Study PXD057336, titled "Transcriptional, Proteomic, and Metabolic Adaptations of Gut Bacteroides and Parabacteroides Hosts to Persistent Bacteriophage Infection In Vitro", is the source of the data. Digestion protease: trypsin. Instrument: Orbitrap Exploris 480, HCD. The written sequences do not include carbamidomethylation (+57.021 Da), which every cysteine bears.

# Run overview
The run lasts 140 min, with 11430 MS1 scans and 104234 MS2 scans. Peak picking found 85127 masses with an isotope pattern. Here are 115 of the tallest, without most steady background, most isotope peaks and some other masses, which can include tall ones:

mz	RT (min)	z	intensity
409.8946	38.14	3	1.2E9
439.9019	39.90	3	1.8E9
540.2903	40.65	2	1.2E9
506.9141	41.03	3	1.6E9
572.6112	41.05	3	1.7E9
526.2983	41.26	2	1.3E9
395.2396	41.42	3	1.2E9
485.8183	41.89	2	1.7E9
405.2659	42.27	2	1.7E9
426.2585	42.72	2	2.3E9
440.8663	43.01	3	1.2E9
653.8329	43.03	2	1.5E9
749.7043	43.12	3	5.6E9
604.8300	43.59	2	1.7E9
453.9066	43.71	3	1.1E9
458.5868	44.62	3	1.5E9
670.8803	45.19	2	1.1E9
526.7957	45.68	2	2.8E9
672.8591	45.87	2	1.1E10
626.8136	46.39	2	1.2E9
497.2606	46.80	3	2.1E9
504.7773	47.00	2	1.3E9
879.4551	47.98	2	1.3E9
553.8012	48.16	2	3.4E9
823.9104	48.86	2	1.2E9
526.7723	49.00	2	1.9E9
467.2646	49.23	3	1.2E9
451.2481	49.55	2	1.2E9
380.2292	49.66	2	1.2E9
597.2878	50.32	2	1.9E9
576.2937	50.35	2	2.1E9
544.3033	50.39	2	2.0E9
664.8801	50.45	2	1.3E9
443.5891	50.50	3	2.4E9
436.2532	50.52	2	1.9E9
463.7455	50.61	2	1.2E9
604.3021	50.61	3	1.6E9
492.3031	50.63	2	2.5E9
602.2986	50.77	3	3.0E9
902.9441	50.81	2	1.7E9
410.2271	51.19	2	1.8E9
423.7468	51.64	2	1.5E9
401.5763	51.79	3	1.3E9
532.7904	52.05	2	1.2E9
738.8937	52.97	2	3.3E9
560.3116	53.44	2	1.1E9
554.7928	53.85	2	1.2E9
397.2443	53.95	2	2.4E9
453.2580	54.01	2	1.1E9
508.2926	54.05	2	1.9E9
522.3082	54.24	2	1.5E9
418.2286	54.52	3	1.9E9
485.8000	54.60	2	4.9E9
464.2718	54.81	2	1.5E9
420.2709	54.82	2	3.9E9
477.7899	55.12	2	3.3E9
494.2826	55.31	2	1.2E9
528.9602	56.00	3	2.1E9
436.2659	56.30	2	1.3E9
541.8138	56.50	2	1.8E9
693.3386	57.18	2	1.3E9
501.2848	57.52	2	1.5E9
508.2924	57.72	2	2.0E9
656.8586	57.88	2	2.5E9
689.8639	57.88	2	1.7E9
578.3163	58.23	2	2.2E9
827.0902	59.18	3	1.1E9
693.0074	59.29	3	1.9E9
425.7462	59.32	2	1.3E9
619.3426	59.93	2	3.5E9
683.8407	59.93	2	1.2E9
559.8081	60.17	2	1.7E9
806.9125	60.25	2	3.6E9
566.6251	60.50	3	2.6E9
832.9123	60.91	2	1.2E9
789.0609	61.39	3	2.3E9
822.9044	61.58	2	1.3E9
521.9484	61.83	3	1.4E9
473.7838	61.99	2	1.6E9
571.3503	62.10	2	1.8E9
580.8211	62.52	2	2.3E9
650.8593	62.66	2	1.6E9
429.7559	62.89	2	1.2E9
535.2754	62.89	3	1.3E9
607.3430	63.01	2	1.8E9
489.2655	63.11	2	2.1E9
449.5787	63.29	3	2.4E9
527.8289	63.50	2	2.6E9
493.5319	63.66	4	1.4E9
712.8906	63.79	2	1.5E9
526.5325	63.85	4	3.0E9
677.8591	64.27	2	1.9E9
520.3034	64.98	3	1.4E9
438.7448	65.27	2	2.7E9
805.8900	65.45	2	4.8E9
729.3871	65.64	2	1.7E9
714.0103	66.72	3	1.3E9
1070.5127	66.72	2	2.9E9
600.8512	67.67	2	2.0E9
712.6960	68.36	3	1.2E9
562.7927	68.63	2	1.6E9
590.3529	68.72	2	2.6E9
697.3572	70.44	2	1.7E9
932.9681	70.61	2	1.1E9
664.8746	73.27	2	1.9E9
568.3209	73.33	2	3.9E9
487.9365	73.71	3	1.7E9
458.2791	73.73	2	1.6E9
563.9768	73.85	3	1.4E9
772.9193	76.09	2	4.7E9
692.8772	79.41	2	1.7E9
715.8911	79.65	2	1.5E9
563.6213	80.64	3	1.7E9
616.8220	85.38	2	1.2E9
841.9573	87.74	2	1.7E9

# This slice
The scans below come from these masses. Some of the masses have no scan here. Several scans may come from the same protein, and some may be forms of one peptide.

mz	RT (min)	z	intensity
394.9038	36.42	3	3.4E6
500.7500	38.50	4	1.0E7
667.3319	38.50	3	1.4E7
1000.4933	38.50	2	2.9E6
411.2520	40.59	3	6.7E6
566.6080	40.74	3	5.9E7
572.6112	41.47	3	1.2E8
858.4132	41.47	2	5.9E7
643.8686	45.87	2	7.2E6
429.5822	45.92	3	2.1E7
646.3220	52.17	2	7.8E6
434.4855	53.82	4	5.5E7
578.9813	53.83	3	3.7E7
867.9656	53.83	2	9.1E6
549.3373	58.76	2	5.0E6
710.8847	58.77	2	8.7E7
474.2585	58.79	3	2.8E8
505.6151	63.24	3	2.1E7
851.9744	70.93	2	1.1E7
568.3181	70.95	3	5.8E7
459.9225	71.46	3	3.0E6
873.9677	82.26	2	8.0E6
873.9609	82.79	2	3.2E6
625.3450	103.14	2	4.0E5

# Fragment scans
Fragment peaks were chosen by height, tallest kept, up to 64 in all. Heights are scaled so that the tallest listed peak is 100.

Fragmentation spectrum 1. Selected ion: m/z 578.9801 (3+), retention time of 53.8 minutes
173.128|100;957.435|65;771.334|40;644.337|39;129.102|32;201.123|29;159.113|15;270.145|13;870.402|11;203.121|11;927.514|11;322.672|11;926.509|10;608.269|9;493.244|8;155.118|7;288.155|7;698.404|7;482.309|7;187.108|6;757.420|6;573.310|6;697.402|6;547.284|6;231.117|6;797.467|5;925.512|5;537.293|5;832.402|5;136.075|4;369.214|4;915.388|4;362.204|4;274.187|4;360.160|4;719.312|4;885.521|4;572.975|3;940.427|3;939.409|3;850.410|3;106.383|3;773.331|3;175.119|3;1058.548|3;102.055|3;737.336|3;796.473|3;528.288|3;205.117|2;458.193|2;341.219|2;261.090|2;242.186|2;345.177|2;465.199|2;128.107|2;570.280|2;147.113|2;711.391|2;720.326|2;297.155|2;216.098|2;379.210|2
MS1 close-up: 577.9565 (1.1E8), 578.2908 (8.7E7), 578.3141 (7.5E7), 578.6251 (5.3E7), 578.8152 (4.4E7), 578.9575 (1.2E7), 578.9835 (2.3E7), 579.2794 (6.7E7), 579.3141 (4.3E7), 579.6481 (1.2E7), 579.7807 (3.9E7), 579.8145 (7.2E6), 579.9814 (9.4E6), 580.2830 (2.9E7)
Match: EGKYCVIKLPSGEVR
Conf.: 0.99
Annotated peaks: y1+ at 175.119 | y2+ at 274.187 | y5+ at 547.284 | y6+ at 644.337 | y6++ at 322.672 | y7+ at 757.420 | y7++ at 379.210 | y8+ at 885.521 | b6+ at 737.336 | b7+ at 850.410 | b3-H2O+ at 297.155 | b6-H2O+ at 719.312 | b6-H2O++ at 360.160 | b7-H2O+ at 832.402 | b9-H2O++ at 537.293 | a1+ at 102.055 | prec-H2O+++ at 572.975 | imm Y at 136.075 | prec-H2O+++ M+1 at 573.310
Apparently also in the isolation window: SISVYDMNTK (2+), giving y1+ at 147.113 | b2+ at 201.123 | b3+ at 288.155 | y3+ at 362.204 | y4+ at 493.244 | y5+ at 608.269 | y6+ at 771.334 | y7+ at 870.402 | y8+ at 957.435

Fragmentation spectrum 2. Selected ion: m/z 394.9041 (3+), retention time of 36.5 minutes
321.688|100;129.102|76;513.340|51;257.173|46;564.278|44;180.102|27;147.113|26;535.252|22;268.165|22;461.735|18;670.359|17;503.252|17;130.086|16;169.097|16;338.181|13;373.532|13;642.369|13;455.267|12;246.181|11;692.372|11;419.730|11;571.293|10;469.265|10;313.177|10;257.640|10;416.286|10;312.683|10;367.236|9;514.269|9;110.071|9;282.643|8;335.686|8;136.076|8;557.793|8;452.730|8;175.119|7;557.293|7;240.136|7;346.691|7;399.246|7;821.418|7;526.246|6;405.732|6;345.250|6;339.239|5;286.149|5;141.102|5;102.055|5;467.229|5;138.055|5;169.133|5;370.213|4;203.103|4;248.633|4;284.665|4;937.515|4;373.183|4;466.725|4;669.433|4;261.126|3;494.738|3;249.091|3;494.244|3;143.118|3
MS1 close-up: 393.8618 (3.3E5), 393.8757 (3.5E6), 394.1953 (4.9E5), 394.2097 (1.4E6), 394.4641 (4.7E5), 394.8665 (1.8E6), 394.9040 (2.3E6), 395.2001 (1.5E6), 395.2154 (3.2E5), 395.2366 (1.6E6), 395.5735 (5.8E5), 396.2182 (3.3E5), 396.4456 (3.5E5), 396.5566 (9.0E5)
Match: RNKDGVPAVVK
Conf.: 0.99
Annotated peaks: y1+ at 147.113 | y2+ at 246.181 | y3+ at 345.250 | y4+ at 416.286 | y5+ at 513.340 | y5++ at 257.173 | y7+ at 669.433 | b3+ at 399.246 | b4+ at 514.269 | b4++ at 257.640 | b5+ at 571.293 | b5++ at 286.149 | b6+ at 670.359 | b6++ at 335.686 | b8++ at 419.730 | b9+ at 937.515 | b9++ at 469.265 | y1-H2O+ at 129.102 | y1-NH3+ at 130.086 | b4-H2O++ at 248.633 | b8-NH3+ at 821.418 | a6+ at 642.369 | int VPA at 268.165 | int VPAV at 367.236

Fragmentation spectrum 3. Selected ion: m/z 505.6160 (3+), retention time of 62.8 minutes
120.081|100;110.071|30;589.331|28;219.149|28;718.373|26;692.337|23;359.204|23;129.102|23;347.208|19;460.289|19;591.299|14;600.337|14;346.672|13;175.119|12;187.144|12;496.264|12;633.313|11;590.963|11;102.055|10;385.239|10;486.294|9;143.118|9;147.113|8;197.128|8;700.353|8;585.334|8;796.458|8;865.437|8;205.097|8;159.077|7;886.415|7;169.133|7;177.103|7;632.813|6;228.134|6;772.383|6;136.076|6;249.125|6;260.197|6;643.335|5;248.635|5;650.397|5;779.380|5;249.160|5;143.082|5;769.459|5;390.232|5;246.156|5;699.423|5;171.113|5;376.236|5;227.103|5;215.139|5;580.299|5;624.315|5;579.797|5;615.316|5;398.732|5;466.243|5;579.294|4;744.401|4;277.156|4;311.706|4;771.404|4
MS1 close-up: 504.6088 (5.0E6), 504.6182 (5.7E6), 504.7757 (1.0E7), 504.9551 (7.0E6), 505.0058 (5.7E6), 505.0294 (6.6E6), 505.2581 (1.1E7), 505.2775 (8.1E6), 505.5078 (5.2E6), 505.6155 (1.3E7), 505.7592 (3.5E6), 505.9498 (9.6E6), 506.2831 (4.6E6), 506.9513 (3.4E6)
Match: HKIIGTFEEITAR
Conf.: 0.99
Annotated peaks: y1+ at 175.119 | y2+ at 246.156 | y3+ at 347.208 | y4+ at 460.289 | y5+ at 589.331 | y6+ at 718.373 | y7+ at 865.437 | b6+ at 650.397 | b7-H2O++ at 390.232 | imm E at 102.055 | imm H at 110.071 | imm F at 120.081

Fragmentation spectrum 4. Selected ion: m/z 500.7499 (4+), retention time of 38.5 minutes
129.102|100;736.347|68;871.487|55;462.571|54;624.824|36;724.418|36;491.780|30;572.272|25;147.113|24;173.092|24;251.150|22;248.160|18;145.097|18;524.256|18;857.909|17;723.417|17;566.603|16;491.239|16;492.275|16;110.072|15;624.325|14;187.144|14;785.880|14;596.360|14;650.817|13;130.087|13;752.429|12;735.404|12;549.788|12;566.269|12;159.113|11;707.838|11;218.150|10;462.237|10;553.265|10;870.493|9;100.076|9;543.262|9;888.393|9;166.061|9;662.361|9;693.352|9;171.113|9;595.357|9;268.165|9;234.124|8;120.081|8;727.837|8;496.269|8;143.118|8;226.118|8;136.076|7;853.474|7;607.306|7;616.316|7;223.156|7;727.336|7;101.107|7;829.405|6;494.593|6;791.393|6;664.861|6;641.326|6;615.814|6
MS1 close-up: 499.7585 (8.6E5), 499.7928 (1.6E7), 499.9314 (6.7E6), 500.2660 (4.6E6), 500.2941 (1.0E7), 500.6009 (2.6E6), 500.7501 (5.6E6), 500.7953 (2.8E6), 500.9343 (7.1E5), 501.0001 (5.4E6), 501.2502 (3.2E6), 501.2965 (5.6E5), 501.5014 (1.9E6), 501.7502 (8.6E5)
Match: ATIGSVGNSDHGLESSGKAGR
Conf.: 0.99
Annotated peaks: y7+ at 662.361 | y8+ at 791.393 | y11++ at 549.788 | y12++ at 607.306 | y13++ at 650.817 | y14++ at 707.838 | y15++ at 736.347 | y15+++ at 491.239 | y16++ at 785.880 | y16+++ at 524.256 | y17++ at 829.405 | y17+++ at 553.265 | y18++ at 857.909 | y18+++ at 572.272 | b2+ at 173.092 | b18+++ at 566.603 | y15-H2O++ at 727.336 | y15-NH3++ at 727.837 | b3-H2O+ at 268.165 | a2+ at 145.097 | imm K at 101.107 | imm H at 110.072

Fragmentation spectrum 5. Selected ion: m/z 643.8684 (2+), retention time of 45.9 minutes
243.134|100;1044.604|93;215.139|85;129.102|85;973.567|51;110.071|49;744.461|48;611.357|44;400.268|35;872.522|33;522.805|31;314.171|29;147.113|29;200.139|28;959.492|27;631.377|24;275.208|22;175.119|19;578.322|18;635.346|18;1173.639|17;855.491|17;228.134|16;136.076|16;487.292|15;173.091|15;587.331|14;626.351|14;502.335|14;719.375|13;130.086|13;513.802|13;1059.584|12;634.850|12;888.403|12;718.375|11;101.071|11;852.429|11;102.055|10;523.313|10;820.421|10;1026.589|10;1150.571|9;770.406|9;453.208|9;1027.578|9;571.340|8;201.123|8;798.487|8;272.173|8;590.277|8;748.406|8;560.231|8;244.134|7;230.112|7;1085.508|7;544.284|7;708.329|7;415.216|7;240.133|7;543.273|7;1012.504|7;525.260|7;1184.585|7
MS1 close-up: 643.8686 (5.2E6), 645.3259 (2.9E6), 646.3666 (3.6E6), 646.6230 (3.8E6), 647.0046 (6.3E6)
Match: LEATQLENIKK
Conf.: 0.99
Annotated peaks: y1+ at 147.113 | y2+ at 275.208 | y4+ at 502.335 | y5+ at 631.377 | y6+ at 744.461 | y7+ at 872.522 | y8+ at 973.567 | y8++ at 487.292 | y9+ at 1044.604 | y9++ at 522.805 | y10+ at 1173.639 | y10++ at 587.331 | b2+ at 243.134 | b3+ at 314.171 | b4+ at 415.216 | b5+ at 543.273 | y1-H2O+ at 129.102 | y1-NH3+ at 130.086 | y7-NH3+ at 855.491 | y9-H2O+ at 1026.589 | y9-NH3+ at 1027.578 | y9-H2O++ at 513.802 | y10-H2O++ at 578.322 | a2+ at 215.139 | int AT at 173.091 | int NI-CO at 200.139 | int NI at 228.134 | int TQ at 230.112 | imm Q at 101.071 | imm E at 102.055

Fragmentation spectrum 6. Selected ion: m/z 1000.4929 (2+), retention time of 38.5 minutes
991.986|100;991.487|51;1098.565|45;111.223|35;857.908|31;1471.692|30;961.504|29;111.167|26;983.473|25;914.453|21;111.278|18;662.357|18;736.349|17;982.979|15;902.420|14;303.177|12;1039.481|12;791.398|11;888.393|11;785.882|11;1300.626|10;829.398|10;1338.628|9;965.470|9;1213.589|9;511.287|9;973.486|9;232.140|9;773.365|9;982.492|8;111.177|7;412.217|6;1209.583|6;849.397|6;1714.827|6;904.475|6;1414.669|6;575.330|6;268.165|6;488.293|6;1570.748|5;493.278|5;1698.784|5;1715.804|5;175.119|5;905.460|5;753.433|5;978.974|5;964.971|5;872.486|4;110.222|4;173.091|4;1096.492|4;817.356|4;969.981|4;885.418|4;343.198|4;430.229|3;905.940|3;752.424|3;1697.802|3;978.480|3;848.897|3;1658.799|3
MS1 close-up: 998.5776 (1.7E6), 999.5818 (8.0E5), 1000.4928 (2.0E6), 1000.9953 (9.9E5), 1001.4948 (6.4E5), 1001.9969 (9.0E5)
The same neutral mass as scan 4, in a different charge state and at about the same time. The peaks in common include scan 4's b2+, y7+, y8+, y15++, y16++, y17++ and y18++.
Match: ATIGSVGNSDHGLESSGKAGR
Conf.: 0.99
Annotated peaks: y1+ at 175.119 | y2+ at 232.140 | y3+ at 303.177 | y5+ at 488.293 | y6+ at 575.330 | y7+ at 662.357 | y8+ at 791.398 | y9+ at 904.475 | y10+ at 961.504 | y11+ at 1098.565 | y12+ at 1213.589 | y13+ at 1300.626 | y14+ at 1414.669 | y15+ at 1471.692 | y15++ at 736.349 | y16+ at 1570.748 | y16++ at 785.882 | y17++ at 829.398 | y18+ at 1714.827 | y18++ at 857.908 | y19++ at 914.453 | y20++ at 964.971 | b2+ at 173.091 | b4+ at 343.198 | b5+ at 430.229 | b10+ at 902.420 | b11+ at 1039.481 | b12+ at 1096.492 | b13+ at 1209.583 | b14+ at 1338.628 | b18+ at 1697.802 | b18++ at 849.397 | y18-H2O++ at 848.897 | y19-NH3++ at 905.940 | b3-H2O+ at 268.165 | b5-H2O+ at 412.217 | b6-H2O+ at 511.287 | prec-H2O++ at 991.487 | prec-NH3++ at 991.986 | y20++ M+1 at 965.470

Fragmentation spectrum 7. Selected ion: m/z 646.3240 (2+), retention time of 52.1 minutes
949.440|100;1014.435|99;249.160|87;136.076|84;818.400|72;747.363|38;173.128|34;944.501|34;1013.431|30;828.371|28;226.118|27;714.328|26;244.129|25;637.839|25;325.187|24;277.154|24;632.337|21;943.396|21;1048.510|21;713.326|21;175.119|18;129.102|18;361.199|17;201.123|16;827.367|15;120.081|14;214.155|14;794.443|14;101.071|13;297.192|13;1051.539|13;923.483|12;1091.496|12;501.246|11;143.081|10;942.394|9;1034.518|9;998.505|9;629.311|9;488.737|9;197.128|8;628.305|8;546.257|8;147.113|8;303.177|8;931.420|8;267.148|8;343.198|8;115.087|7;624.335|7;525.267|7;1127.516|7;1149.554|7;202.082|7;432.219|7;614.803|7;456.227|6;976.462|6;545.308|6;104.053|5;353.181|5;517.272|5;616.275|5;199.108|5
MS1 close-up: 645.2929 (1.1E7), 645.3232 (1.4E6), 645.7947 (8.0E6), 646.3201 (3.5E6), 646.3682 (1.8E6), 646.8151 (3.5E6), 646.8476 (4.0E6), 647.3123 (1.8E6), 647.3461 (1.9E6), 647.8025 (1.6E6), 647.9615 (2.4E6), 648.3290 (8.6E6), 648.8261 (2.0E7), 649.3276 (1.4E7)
Match: AATVMADSIEAGR
Conf.: 0.90
Annotated peaks: y1+ at 175.119 | y3+ at 303.177 | y4+ at 432.219 | y5+ at 545.308 | y6+ at 632.337 | y7+ at 747.363 | y8+ at 818.400 | y9+ at 949.440 | y10+ at 1048.510 | y11+ at 1149.554 | b2+ at 143.081 | b3+ at 244.129 | b4+ at 343.198 | b3-H2O+ at 226.118 | b4-H2O+ at 325.187 | b5-H2O+ at 456.227 | a2+ at 115.087 | imm M at 104.053
Apparently also in the isolation window: YIADNPDYYR (2+), giving b2+ at 277.154 | y3+ at 501.246 | y4+ at 616.275 | y5+ at 713.326 | y6+ at 827.367 | y7+ at 942.394 | y8+ at 1013.431

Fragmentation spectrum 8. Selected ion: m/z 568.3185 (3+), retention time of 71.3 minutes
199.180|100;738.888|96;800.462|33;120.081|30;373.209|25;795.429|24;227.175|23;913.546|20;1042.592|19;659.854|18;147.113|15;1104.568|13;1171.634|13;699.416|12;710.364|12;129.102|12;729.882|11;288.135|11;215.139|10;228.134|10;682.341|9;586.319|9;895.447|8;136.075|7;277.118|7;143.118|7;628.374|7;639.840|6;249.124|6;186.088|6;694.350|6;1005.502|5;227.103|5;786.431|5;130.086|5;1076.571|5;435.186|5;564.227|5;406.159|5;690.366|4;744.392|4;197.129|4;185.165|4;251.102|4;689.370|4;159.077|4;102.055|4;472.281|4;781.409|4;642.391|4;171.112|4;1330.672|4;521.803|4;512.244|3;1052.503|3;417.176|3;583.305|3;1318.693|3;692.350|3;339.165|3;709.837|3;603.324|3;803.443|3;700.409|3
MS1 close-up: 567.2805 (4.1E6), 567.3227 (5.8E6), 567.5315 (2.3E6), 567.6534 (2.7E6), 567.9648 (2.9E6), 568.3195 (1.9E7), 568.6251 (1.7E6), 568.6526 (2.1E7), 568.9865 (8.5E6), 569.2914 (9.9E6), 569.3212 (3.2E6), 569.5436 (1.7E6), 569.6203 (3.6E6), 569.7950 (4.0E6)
Match: IIGTFEEITARVPEK
Conf.: 0.99
Annotated peaks: y1+ at 147.113 | y3+ at 373.209 | y4+ at 472.281 | y5+ at 628.374 | y6+ at 699.416 | y7+ at 800.462 | y8+ at 913.546 | y9+ at 1042.592 | y9++ at 521.803 | y10+ at 1171.634 | y10++ at 586.319 | y11+ at 1318.693 | y11++ at 659.854 | y13++ at 738.888 | y14++ at 795.429 | b2+ at 227.175 | y1-H2O+ at 129.102 | y1-NH3+ at 130.086 | y13-H2O++ at 729.882 | y14-H2O++ at 786.431 | a2+ at 199.180 | int IG-CO at 143.118 | int GT at 159.077 | int IG at 171.112 | int VP at 197.129 | int IT at 215.139 | int PE at 227.103 | int TF at 249.124 | int FE at 277.118 | int FEE at 406.159 | int GTFE at 435.186 | imm E at 102.055 | imm F at 120.081

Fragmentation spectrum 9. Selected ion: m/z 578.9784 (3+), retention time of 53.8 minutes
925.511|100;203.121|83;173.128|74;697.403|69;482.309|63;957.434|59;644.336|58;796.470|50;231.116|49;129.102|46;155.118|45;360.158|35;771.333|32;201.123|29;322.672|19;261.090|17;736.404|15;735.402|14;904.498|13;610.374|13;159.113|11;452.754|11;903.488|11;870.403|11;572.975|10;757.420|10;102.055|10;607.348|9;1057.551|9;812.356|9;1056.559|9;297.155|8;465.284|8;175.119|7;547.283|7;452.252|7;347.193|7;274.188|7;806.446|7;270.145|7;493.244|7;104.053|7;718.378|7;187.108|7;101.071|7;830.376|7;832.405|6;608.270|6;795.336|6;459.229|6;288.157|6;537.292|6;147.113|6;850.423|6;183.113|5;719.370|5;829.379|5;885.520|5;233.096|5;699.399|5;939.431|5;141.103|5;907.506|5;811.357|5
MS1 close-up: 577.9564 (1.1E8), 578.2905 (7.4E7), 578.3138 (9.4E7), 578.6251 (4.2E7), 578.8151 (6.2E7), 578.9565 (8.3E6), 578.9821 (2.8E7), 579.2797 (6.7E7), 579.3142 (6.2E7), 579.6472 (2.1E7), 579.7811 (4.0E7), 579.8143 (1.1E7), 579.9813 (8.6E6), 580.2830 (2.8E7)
The same precursor as scan 1 and at about the same time. Shared peaks include that scan's y1+, y2+, y5+, y6+, y6++, y7+ and y8+.
Match: EGKYCVIKLPSGEVR
Conf.: 0.90
Annotated peaks: y1+ at 175.119 | y2+ at 274.188 | y5+ at 547.283 | y6+ at 644.336 | y6++ at 322.672 | y7+ at 757.420 | y8+ at 885.520 | b3-H2O+ at 297.155 | b7-H2O+ at 832.405 | b9-H2O++ at 537.292 | a1+ at 102.055 | prec-H2O+++ at 572.975
Apparently also in the isolation window: SISVYDMNTK (2+), giving y1+ at 147.113 | b2+ at 201.123 | b3+ at 288.157 | y4+ at 493.244 | y5+ at 608.270 | y6+ at 771.333 | y7+ at 870.403 | y8+ at 957.434

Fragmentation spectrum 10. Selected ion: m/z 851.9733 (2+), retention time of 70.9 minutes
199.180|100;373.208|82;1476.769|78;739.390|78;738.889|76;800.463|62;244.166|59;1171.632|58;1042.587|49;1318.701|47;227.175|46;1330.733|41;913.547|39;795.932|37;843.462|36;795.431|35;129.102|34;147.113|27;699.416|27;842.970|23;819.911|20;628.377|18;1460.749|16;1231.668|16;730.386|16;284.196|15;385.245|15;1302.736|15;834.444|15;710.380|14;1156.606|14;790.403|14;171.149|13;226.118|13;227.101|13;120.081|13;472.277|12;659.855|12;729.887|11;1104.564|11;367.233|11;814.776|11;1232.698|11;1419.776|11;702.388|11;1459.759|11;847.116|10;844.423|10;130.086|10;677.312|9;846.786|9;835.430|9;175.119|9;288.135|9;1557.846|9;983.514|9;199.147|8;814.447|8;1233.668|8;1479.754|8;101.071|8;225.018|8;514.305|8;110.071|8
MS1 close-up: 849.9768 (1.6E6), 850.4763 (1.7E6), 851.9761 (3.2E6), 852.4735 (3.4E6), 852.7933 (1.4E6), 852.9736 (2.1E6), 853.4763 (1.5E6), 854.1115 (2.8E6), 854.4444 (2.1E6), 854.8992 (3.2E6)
Same neutral mass as scan 8, in a different charge state and at about the same time. The peaks in common include that scan's y7+, y8+, y9+, y10+, y11+, y11++, y13++ and y14++.
Match: IIGTFEEITARVPEK
Conf.: 0.99
Annotated peaks: y1+ at 147.113 | y3+ at 373.208 | y4+ at 472.277 | y5+ at 628.377 | y6+ at 699.416 | y7+ at 800.463 | y8+ at 913.547 | y9+ at 1042.587 | y10+ at 1171.632 | y11+ at 1318.701 | y11++ at 659.855 | y12++ at 710.380 | y13+ at 1476.769 | y13++ at 738.889 | y14++ at 795.431 | b2+ at 227.175 | b3+ at 284.196 | b4+ at 385.245 | b7+ at 790.403 | b11+ at 1231.668 | b12+ at 1330.733 | y1-H2O+ at 129.102 | y1-NH3+ at 130.086 | y13-H2O++ at 729.887 | b4-H2O+ at 367.233 | b5-H2O+ at 514.305 | a2+ at 199.180 | a12+ at 1302.736 | prec-H2O++ at 842.970 | prec-NH3++ at 843.462 | int PE at 227.101 | imm F at 120.081 | y13-H2O++ M+1 at 730.386 | y13++ M+1 at 739.390 | y14++ M+1 at 795.932

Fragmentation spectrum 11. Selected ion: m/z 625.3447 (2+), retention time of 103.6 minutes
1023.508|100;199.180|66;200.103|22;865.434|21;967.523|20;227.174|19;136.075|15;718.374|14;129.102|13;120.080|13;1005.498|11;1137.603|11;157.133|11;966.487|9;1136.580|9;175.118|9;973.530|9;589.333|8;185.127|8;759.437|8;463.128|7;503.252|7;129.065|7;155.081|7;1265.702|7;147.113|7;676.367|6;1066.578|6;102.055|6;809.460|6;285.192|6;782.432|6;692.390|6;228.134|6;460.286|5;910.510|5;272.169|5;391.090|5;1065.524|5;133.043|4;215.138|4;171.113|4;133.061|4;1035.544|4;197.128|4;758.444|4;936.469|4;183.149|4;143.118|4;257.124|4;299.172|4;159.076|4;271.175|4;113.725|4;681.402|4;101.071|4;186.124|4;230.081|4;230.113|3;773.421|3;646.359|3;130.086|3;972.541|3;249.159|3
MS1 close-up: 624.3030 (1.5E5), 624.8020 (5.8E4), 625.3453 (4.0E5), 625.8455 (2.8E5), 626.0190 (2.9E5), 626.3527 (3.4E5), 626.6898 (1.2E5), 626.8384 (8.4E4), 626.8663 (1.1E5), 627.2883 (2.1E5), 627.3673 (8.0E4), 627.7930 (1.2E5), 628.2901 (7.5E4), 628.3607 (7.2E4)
Compared with scan 3, this peptide measures about 265.15 Da lighter. Shared peaks include scan 3's y1+, y4+, y5+, y6+ and y7+.
Match: IIGTFEEITAR
Conf.: 0.99
Annotated peaks: y1+ at 175.118 | y4+ at 460.286 | y5+ at 589.333 | y6+ at 718.374 | y7+ at 865.434 | y8+ at 966.487 | y9+ at 1023.508 | y10+ at 1136.580 | b2+ at 227.174 | y9-H2O+ at 1005.498 | y9-H2O++ at 503.252 | a2+ at 199.180 | int IG-CO at 143.118 | int GT at 159.076 | int IG at 171.113 | int IT-H2O at 197.128 | int IT at 215.138 | imm E at 102.055 | imm F at 120.080
Apparently also in the isolation window: GAAIGAAVGAAVGTGAGVAIGHK (3+), giving b2+ at 129.065 | y1+ at 147.113 | b3+ at 200.103 | y7+ at 681.402 | y9+ at 809.460 | y10+ at 910.510 | y11+ at 967.523

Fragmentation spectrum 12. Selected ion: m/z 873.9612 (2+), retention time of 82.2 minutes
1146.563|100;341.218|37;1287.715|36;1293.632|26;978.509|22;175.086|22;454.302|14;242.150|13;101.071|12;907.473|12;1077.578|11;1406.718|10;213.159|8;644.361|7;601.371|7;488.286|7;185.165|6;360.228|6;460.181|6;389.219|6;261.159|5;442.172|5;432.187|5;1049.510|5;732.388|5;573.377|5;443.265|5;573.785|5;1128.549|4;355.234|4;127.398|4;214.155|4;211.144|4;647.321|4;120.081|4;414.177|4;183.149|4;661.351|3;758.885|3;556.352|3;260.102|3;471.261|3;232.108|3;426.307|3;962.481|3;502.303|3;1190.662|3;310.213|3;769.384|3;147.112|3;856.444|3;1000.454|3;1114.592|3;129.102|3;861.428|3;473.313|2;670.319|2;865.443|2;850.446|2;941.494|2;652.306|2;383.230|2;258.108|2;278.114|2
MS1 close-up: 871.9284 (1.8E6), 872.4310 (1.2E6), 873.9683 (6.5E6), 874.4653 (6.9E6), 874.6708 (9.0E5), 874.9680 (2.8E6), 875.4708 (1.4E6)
Match: VLQLFPSTEAGNTLEK
Conf.: 0.90
Annotated peaks: y1+ at 147.112 | y6+ at 661.351 | y7+ at 732.388 | y8+ at 861.428 | y9+ at 962.481 | y10+ at 1049.510 | y11+ at 1146.563 | y11++ at 573.785 | y12+ at 1293.632 | y12++ at 647.321 | y13+ at 1406.718 | b2+ at 213.159 | b3+ at 341.218 | b4+ at 454.302 | b5+ at 601.371 | y1-H2O+ at 129.102 | y11-H2O+ at 1128.549 | y14-H2O++ at 758.885 | a2+ at 185.165 | a4+ at 426.307 | a5+ at 573.377 | int LQ-CO at 214.155 | int LQ at 242.150 | int EAG at 258.108 | int LF at 261.159 | int LQL at 355.234 | int QLF at 389.219 | int LQLF at 502.303 | imm Q at 101.071 | imm F at 120.081

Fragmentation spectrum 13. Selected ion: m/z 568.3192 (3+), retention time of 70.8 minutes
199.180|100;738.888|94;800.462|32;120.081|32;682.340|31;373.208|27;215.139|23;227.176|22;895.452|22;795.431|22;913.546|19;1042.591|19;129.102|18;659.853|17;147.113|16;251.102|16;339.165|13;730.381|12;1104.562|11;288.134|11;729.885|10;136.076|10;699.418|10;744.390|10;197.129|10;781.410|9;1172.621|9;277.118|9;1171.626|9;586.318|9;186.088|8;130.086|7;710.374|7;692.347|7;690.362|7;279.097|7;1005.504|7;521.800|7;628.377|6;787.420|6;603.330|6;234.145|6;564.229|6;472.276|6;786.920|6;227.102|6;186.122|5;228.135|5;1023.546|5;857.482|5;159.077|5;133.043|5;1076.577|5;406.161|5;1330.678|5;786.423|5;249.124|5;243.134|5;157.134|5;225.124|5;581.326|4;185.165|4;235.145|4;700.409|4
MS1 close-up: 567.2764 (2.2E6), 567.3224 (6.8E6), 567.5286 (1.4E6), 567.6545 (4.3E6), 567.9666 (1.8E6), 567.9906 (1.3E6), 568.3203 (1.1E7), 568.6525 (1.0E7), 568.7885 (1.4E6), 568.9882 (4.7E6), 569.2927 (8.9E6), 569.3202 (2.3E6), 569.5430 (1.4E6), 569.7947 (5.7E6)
Same precursor as scan 8 and at about the same time. Shared peaks include that scan's y8+, y9+, y9++, y10+, y10++, y11++, y13++ and y14++.
Match: IIGTFEEITARVPEK
Conf.: 0.99
Annotated peaks: y1+ at 147.113 | y3+ at 373.208 | y4+ at 472.276 | y5+ at 628.377 | y6+ at 699.418 | y7+ at 800.462 | y8+ at 913.546 | y9+ at 1042.591 | y9++ at 521.800 | y10+ at 1171.626 | y10++ at 586.318 | y11++ at 659.853 | y12++ at 710.374 | y13++ at 738.888 | y14++ at 795.431 | b2+ at 227.176 | y1-H2O+ at 129.102 | y1-NH3+ at 130.086 | y13-H2O++ at 729.885 | y13-NH3++ at 730.381 | y14-H2O++ at 786.423 | y14-NH3++ at 786.920 | a2+ at 199.180 | int GT at 159.077 | int VP at 197.129 | int IT at 215.139 | int EI-H2O at 225.124 | int PE at 227.102 | int EI at 243.134 | int TF at 249.124 | int FE at 277.118 | int FEE at 406.161 | imm F at 120.081 | y14-NH3++ M+1 at 787.420 | y10+ M+1 at 1172.621

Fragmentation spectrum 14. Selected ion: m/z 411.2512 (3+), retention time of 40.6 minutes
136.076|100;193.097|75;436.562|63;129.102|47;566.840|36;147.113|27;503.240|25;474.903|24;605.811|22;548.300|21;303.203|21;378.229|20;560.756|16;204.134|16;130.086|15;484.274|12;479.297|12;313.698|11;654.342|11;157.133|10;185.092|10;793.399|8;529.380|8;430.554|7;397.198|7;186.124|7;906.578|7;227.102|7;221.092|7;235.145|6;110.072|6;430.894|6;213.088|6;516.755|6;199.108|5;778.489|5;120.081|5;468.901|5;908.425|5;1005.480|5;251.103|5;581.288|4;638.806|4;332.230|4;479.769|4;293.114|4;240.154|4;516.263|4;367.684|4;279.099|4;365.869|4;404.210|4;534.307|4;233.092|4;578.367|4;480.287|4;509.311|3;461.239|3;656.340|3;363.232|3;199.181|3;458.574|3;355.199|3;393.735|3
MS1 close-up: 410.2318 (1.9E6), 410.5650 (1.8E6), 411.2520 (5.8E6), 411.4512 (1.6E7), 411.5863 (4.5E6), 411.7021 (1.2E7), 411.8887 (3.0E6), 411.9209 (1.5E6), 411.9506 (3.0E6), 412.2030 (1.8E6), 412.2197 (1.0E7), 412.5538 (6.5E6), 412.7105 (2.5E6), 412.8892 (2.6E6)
Match: VPEKSLVFGKK
Conf.: 0.98
Annotated peaks: y1+ at 147.113 | y3+ at 332.230 | y4+ at 479.297 | y4++ at 240.154 | y5+ at 578.367 | y7+ at 778.489 | y8+ at 906.578 | y10++ at 566.840 | y10+++ at 378.229 | y1-H2O+ at 129.102 | y1-NH3+ at 130.086 | y9-H2O++ at 509.311 | imm F at 120.081

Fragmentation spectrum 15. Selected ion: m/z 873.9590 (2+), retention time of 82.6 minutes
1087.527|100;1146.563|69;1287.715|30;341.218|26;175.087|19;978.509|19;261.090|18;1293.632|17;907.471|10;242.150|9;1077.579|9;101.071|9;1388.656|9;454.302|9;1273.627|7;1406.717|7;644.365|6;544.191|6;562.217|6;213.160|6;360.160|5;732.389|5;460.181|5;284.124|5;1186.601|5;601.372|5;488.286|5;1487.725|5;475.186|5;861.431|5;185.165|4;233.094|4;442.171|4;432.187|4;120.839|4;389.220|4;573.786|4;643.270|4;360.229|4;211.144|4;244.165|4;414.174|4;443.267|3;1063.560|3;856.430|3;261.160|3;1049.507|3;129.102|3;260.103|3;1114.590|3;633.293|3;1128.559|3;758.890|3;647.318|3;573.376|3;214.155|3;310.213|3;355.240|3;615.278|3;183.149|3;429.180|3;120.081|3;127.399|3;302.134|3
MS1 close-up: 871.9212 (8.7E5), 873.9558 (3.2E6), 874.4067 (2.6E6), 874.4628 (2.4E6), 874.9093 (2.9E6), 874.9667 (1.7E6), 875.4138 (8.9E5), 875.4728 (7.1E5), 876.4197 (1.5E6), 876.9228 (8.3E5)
Same precursor as scan 12 and at about the same time. Recurring here: scan 12's y7+, y8+, y10+, y11+, y11++, y12+, y12++ and y13+.
Match: VLQLFPSTEAGNTLEK
Conf.: 0.90
Annotated peaks: y7+ at 732.389 | y8+ at 861.431 | y10+ at 1049.507 | y11+ at 1146.563 | y11++ at 573.786 | y12+ at 1293.632 | y12++ at 647.318 | y13+ at 1406.717 | b2+ at 213.160 | b3+ at 341.218 | b4+ at 454.302 | b5+ at 601.372 | y1-H2O+ at 129.102 | y11-H2O+ at 1128.559 | y14-H2O++ at 758.890 | a2+ at 185.165 | a5+ at 573.376 | int TEA-H2O at 284.124 | int TEA at 302.134 | int QLF at 389.220 | imm Q at 101.071 | imm F at 120.081
Apparently also in the isolation window: MEVDSVPEELDEISR (2+), giving b2+ at 261.090 | b3+ at 360.160 | b4+ at 475.186 | b5+ at 562.217 | y9+ at 1087.527 | y10+ at 1186.601 | y11+ at 1273.627 | y12+ at 1388.656 | y13+ at 1487.725

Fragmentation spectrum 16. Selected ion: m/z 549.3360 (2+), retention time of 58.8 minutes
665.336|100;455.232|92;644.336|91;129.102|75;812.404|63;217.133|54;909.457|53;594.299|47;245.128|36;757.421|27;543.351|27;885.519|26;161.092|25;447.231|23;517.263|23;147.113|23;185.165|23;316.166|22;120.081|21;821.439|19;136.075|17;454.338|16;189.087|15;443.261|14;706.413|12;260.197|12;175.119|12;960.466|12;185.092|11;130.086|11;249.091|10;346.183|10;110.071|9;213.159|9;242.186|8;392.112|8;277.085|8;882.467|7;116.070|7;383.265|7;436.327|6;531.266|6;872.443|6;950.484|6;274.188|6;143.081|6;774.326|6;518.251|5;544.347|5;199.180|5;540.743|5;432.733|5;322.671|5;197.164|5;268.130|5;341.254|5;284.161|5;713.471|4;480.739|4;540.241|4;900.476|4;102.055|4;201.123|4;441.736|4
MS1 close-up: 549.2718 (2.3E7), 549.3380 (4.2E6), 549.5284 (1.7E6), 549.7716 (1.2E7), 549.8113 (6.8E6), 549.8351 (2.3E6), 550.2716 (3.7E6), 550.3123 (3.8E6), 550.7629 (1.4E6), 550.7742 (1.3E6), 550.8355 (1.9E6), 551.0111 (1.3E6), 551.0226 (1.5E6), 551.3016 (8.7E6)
Compared with scan 9, this peptide measures about 637.26 Da lighter. Shared peaks include scan 9's y1+, y2+, y6+, y6++, y7+ and y8+.
Match: VIKLPSGEVR
Conf.: 0.99
Annotated peaks: y1+ at 175.119 | y2+ at 274.188 | y6+ at 644.336 | y6++ at 322.671 | y7+ at 757.421 | y8+ at 885.519 | y8++ at 443.261 | b2+ at 213.159 | b3+ at 341.254 | b4+ at 454.338 | b4-H2O+ at 436.327 | a2+ at 185.165 | imm E at 102.055

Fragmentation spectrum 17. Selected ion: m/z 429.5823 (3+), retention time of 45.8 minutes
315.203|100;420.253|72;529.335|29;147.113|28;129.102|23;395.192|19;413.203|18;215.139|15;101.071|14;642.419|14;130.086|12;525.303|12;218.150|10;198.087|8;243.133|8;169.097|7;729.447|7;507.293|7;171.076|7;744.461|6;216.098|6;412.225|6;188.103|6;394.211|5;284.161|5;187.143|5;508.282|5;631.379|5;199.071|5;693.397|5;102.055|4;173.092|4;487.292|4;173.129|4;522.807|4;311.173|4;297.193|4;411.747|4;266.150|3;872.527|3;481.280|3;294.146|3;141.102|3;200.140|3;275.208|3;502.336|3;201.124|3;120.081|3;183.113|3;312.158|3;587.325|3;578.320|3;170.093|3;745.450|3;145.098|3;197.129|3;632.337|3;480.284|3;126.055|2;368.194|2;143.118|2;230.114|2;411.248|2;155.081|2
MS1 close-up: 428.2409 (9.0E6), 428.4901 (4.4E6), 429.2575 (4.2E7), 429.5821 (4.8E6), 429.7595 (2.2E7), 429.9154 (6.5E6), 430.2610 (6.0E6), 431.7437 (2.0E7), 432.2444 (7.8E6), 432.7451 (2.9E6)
The same neutral mass as scan 5, at another charge and at about the same time. Recurring here: that scan's y2+, y4+, y5+, y6+, y7+, y8++, y9++ and y10++.
Match: LEATQLENIKK
Conf.: 0.99
Annotated peaks: y1+ at 147.113 | y2+ at 275.208 | y4+ at 502.336 | y5+ at 631.379 | y6+ at 744.461 | y7+ at 872.527 | y8++ at 487.292 | y9++ at 522.807 | y10++ at 587.325 | b2+ at 243.133 | y1-H2O+ at 129.102 | y1-NH3+ at 130.086 | y10-H2O++ at 578.320 | a2+ at 215.139 | imm Q at 101.071 | imm E at 102.055
Apparently also in the isolation window: QSITIPAK (2+), giving b2+ at 216.098 | y2+ at 218.150 | y3+ at 315.203 | y5+ at 529.335 | y6+ at 642.419 | y7+ at 729.447

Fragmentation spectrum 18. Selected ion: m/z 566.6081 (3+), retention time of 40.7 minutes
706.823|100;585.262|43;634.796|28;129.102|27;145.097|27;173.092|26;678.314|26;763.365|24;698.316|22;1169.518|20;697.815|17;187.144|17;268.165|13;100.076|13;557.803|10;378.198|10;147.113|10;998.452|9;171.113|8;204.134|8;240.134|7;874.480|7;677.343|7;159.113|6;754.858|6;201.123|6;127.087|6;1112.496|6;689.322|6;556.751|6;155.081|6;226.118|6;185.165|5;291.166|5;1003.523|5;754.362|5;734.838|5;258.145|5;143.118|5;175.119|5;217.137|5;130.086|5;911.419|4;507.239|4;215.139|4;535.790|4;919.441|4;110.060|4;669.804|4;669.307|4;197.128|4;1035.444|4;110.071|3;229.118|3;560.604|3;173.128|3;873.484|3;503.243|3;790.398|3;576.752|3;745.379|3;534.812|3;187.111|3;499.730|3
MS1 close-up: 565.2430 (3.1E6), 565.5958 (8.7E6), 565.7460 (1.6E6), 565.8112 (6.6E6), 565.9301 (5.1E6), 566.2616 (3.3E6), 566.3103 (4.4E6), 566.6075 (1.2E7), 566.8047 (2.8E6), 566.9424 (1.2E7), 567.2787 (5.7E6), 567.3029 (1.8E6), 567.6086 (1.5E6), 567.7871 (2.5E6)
Compared with scan 4, the neutral mass is about 302.17 Da lighter. Shared peaks include scan 4's b2+. Shifted by that mass, divided by the ion's charge: that scan's y13++ to 499.730 (y10++ here), y14++ to 556.751 (y11++ here), y15++ to 585.262 (y12++ here), y16++ to 634.796 (y13++ here), y17++ to 678.314 (y14++ here).
Match: ATIGSVGNSD(-18.01)HGLESSGK
Conf.: 0.80
Runners-up: ATIGSVGNS(-18.01)DHGLESSGK, probability 0.05
The site of the modification is ambiguous.
Annotated peaks under the best match: y1+ at 147.113 | y2+ at 204.134 | y3+ at 291.166 | y4+ at 378.198 | y5+ at 507.239 | y7+ at 677.343 | y9+ at 911.419 | y10+ at 998.452 | y10++ at 499.730 | y11+ at 1112.496 | y11++ at 556.751 | y12+ at 1169.518 | y12++ at 585.262 | y13++ at 634.796 | y14++ at 678.314 | y15++ at 706.823 | y16++ at 763.365 | b2+ at 173.092 | y1-H2O+ at 129.102 | y1-NH3+ at 130.086 | y12-NH3++ at 576.752 | y14-H2O++ at 669.307 | y14-NH3++ at 669.804 | y15-H2O++ at 697.815 | y15-NH3++ at 698.316 | y16-H2O++ at 754.362 | y16-NH3++ at 754.858 | b2-H2O+ at 155.081 | b3-H2O+ at 268.165 | a2+ at 145.097 | prec-H2O+++ at 560.604 | int IG-CO at 143.118 | int IG at 171.113 | int TI-CO at 187.144 | int TI-H2O at 197.128 | int TI at 215.139 | int IGS-H2O at 240.134 | int IGS at 258.145 | imm H at 110.071

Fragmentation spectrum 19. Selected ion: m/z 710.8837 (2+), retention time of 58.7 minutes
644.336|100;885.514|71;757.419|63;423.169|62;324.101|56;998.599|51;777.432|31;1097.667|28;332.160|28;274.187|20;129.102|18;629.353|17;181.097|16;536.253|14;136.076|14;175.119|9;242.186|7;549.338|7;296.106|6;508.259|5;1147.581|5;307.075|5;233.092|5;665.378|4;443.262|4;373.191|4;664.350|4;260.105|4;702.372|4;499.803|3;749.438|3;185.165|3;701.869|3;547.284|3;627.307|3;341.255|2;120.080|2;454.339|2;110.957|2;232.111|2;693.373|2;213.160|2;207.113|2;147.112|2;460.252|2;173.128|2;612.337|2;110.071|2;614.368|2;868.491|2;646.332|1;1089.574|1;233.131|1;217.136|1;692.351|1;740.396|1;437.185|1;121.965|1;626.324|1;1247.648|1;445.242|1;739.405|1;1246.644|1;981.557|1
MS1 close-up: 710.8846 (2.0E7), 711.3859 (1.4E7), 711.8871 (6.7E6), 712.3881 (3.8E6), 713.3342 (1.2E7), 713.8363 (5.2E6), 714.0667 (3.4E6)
Relative to scan 9, this peptide measures about 314.16 Da lighter. Shared peaks include scan 9's y1+, y2+, y5+, y6+, y7+ and y8+.
Match: YCVIKLPSGEVR
Conf.: 0.99
Annotated peaks: y1+ at 175.119 | y2+ at 274.187 | y4+ at 460.252 | y5+ at 547.284 | y6+ at 644.336 | y7+ at 757.419 | y8+ at 885.514 | y8++ at 443.262 | y9+ at 998.599 | y9++ at 499.803 | y10+ at 1097.667 | y10++ at 549.338 | y11++ at 629.353 | b2+ at 324.101 | b3+ at 423.169 | b4+ at 536.253 | b5+ at 664.350 | b6+ at 777.432 | b10+ at 1147.581 | b11+ at 1246.644 | y6-H2O+ at 626.324 | y6-NH3+ at 627.307 | y7-H2O+ at 739.405 | y7-NH3+ at 740.396 | y8-NH3+ at 868.491 | b5-H2O+ at 646.332 | a2+ at 296.106 | a4+ at 508.259 | a6+ at 749.438 | prec-NH3++ at 702.372 | int VI-CO at 185.165 | int VI at 213.160 | int CV-CO at 232.111 | int IK at 242.186 | int CV at 260.105 | int VIK at 341.255 | int CVI at 373.191 | int VIKL at 454.339 | imm Y at 136.076 | b11+ M+1 at 1247.648

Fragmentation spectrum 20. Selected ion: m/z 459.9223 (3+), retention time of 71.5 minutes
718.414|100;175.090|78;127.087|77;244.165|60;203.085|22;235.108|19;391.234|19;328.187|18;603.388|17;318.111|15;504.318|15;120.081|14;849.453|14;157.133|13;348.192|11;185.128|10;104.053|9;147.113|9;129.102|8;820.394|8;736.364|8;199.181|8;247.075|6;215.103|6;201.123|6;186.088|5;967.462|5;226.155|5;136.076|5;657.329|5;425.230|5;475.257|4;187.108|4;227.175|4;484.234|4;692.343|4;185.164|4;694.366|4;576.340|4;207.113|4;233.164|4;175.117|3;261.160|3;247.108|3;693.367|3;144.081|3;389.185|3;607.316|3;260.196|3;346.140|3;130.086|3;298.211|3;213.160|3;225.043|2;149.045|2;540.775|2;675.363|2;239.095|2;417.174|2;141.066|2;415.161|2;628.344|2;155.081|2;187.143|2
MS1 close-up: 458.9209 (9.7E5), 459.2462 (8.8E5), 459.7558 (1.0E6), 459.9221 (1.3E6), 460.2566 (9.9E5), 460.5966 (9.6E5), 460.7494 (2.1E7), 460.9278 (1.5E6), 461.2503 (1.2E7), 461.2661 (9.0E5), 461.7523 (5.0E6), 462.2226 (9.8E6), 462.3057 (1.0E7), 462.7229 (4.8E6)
Match: IALLFYAD(-18.01)GEKR
Conf.: 0.25
Runners-up: IALLFYADGE(-18.01)KR, probability 0.15
The site of the modification is ambiguous.
Annotated peaks under the best match: y1+ at 175.117 | y6+ at 657.329 | y7+ at 820.394 | y8+ at 967.462 | y8++ at 484.234 | y9++ at 540.775 | b2+ at 185.128 | b3+ at 298.211 | a2+ at 157.133 | imm F at 120.081 | imm Y at 136.076

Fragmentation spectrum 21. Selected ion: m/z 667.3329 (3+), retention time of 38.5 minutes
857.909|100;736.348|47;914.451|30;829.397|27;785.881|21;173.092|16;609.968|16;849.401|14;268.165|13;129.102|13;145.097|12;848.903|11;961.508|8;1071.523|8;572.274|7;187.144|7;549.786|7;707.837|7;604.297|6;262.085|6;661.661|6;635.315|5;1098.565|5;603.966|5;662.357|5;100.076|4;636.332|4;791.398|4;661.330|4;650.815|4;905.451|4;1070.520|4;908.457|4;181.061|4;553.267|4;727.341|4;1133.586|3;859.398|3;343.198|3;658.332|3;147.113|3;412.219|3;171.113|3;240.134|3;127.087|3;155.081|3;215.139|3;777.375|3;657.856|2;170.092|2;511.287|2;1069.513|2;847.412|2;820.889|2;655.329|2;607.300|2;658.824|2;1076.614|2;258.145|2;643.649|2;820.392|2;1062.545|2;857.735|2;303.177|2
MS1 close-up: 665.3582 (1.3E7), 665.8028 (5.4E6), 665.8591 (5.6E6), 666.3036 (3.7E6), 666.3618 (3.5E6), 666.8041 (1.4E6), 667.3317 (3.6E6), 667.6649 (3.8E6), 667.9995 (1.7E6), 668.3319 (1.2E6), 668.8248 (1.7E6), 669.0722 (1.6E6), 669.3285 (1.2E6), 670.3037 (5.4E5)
Same neutral mass as scan 6, in a different charge state and at about the same time. The peaks in common include scan 6's y8+, y10+, y11+, y15++, y16++, y17++, y18++ and y19++.
Match: ATIGSVGNSDHGLESSGKAGR
Conf.: 0.99
Annotated peaks: y3+ at 303.177 | y7+ at 662.357 | y8+ at 791.398 | y10+ at 961.508 | y11+ at 1098.565 | y11++ at 549.786 | y12++ at 607.300 | y13++ at 650.815 | y14++ at 707.837 | y15++ at 736.348 | y16++ at 785.881 | y17++ at 829.397 | y18++ at 857.909 | y18+++ at 572.274 | y19++ at 914.451 | y19+++ at 609.968 | y20+++ at 643.649 | b2+ at 173.092 | b4+ at 343.198 | b18++ at 849.401 | y15-H2O++ at 727.341 | y16-NH3++ at 777.375 | y17-H2O++ at 820.392 | y17-NH3++ at 820.889 | y18-H2O++ at 848.903 | y19-H2O++ at 905.451 | b2-H2O+ at 155.081 | b3-H2O+ at 268.165 | b5-H2O+ at 412.219 | b6-H2O+ at 511.287 | a2+ at 145.097 | prec-H2O+++ at 661.330 | prec-NH3+++ at 661.661 | int IG at 171.113 | int TI-CO at 187.144 | int TI at 215.139 | int IGS-H2O at 240.134 | int IGS at 258.145

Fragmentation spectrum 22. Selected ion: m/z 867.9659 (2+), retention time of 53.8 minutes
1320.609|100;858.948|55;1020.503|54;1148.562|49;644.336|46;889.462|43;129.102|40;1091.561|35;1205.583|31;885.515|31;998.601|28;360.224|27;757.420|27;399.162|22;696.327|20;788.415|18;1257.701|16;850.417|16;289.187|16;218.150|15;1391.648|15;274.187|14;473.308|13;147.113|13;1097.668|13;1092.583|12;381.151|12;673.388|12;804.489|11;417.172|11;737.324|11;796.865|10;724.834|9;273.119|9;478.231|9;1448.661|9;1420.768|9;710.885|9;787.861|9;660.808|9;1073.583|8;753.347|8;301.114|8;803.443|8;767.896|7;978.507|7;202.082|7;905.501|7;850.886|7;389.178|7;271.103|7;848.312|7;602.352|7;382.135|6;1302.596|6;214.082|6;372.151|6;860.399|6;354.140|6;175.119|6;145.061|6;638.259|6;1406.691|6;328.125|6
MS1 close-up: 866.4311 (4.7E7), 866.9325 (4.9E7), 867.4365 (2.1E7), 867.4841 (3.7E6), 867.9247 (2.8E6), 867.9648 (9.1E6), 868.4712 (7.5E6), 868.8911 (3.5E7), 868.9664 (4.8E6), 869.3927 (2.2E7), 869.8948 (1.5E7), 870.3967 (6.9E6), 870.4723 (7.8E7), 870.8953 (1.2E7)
The same neutral mass as scan 1, at another charge and at about the same time. Shared peaks include that scan's b6+, b7+, y1+, y2+, y6+, y7+ and y8+.
Match: EGKYCVIKLPSGEVR
Conf.: 0.99
Annotated peaks: y1+ at 175.119 | y2+ at 274.187 | y6+ at 644.336 | y7+ at 757.420 | y8+ at 885.515 | y9+ at 998.601 | y10+ at 1097.668 | y11+ at 1257.701 | y12+ at 1420.768 | y12++ at 710.885 | y14++ at 803.443 | b4+ at 478.231 | b5+ at 638.259 | b6+ at 737.324 | b7+ at 850.417 | b8+ at 978.507 | b9-H2O+ at 1073.583

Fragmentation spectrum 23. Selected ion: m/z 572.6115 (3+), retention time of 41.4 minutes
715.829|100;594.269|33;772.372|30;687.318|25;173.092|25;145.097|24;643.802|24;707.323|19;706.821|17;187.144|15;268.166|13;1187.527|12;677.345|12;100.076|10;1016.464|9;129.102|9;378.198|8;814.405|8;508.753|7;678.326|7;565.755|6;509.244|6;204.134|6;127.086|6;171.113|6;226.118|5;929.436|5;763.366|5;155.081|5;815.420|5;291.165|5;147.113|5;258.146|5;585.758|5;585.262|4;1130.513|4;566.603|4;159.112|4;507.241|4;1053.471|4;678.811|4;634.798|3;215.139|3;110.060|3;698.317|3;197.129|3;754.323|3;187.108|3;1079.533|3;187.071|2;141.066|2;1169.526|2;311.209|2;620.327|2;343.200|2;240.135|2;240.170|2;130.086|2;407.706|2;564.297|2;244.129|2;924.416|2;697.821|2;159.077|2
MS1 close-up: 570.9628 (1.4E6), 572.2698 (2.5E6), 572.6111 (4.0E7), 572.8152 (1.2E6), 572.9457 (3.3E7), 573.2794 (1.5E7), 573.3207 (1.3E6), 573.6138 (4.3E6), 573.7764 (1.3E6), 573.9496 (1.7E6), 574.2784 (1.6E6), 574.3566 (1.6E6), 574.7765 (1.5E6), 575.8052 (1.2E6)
Against scan 4, this peptide measures about 284.16 Da lighter. Shared peaks include that scan's b2+. Moved by the same mass, divided by the ion's charge: scan 4's y7+ to 378.198 (y4+ here), y8+ to 507.241 (y5+ here), y11++ to 407.706 (y8++ here), y14++ to 565.755 (y11++ here), y15++ to 594.269 (y12++ here).
Match: ATIGSVGNSDHGLESSGK
Conf.: 0.99
Annotated peaks: y1+ at 147.113 | y2+ at 204.134 | y3+ at 291.165 | y4+ at 378.198 | y5+ at 507.241 | y6+ at 620.327 | y7+ at 677.345 | y8+ at 814.405 | y8++ at 407.706 | y9+ at 929.436 | y10+ at 1016.464 | y11+ at 1130.513 | y11++ at 565.755 | y12+ at 1187.527 | y12++ at 594.269 | y13++ at 643.802 | y14++ at 687.318 | y15++ at 715.829 | y16++ at 772.372 | b2+ at 173.092 | b4+ at 343.200 | y1-H2O+ at 129.102 | y1-NH3+ at 130.086 | y2-NH3+ at 187.108 | y12-H2O+ at 1169.526 | y12-H2O++ at 585.262 | y12-NH3++ at 585.758 | y13-H2O++ at 634.798 | y14-NH3++ at 678.811 | y15-H2O++ at 706.821 | y15-NH3++ at 707.323 | y16-H2O++ at 763.366 | b2-H2O+ at 155.081 | b3-H2O+ at 268.166 | a2+ at 145.097 | prec-H2O+++ at 566.603 | int IG at 171.113 | int TI-CO at 187.144 | int TI-H2O at 197.129 | int TI at 215.139 | int GSV-H2O at 226.118 | int IGS-H2O at 240.135 | int GSV at 244.129 | int IGS at 258.146

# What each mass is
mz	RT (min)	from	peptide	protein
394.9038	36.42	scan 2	RNKDGVPAVVK	rplB
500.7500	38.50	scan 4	ATIGSVGNSDHGLESSGKAGR	rplB
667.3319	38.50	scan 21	ATIGSVGNSDHGLESSGKAGR	rplB
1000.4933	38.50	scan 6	ATIGSVGNSDHGLESSGKAGR	rplB
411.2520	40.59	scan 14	VPEKSLVFGKK	rplB
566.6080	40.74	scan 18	ATIGSVGNSD(-18.01)HGLESSGK (site uncertain)	rplB
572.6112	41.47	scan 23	ATIGSVGNSDHGLESSGK	rplB
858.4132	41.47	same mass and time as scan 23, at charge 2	ATIGSVGNSDHGLESSGK	rplB
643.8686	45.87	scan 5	LEATQLENIKK	SIS domain-containing protein (A0A3E4KUF8)
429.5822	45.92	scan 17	LEATQLENIKK	SIS domain-containing protein (A0A3E4KUF8)
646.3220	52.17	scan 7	AATVMADSIEAGR	SIS domain-containing protein (A0A3E4KUF8)
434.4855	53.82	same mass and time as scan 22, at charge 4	EGKYCVIKLPSGEVR	rplB
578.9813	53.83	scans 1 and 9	EGKYCVIKLPSGEVR	rplB
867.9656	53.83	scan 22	EGKYCVIKLPSGEVR	rplB
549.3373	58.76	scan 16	VIKLPSGEVR	rplB
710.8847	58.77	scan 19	YCVIKLPSGEVR	rplB
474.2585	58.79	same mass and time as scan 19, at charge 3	YCVIKLPSGEVR	rplB
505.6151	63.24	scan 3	HKIIGTFEEITAR	rplB
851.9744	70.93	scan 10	IIGTFEEITARVPEK	rplB
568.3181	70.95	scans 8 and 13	IIGTFEEITARVPEK	rplB
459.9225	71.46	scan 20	IALLFYAD(-18.01)GEKR (only a guess)	rplB, if the peptide is right
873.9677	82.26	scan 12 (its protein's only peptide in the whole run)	VLQLFPSTEAGNTLEK	Uncharacterized protein (A0A415NCK7) (rests on one peptide)
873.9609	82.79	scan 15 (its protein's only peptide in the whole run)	VLQLFPSTEAGNTLEK	Uncharacterized protein (A0A415NCK7) (rests on one peptide)
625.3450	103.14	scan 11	IIGTFEEITAR	rplB

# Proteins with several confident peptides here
- Scans 1, 2, 3, 4, 6, 8, 9, 10, 11, 13, 14, 16, 18, 19, 21, 22 and 23: 10 peptides of Large ribosomal subunit protein uL2 (rplB, A0A3E4L301, Bacteroides intestinalis). These scans cover residues 15-38, 69-79, 168-182 and 190-210 of its 274 residues. Scan 20 may belong here too.
- Scans 5, 7 and 17: 2 peptides of SIS domain-containing protein (DW712_10205, A0A3E4KUF8, Bacteroides intestinalis). These scans cover residues 17-40 of its 253 residues.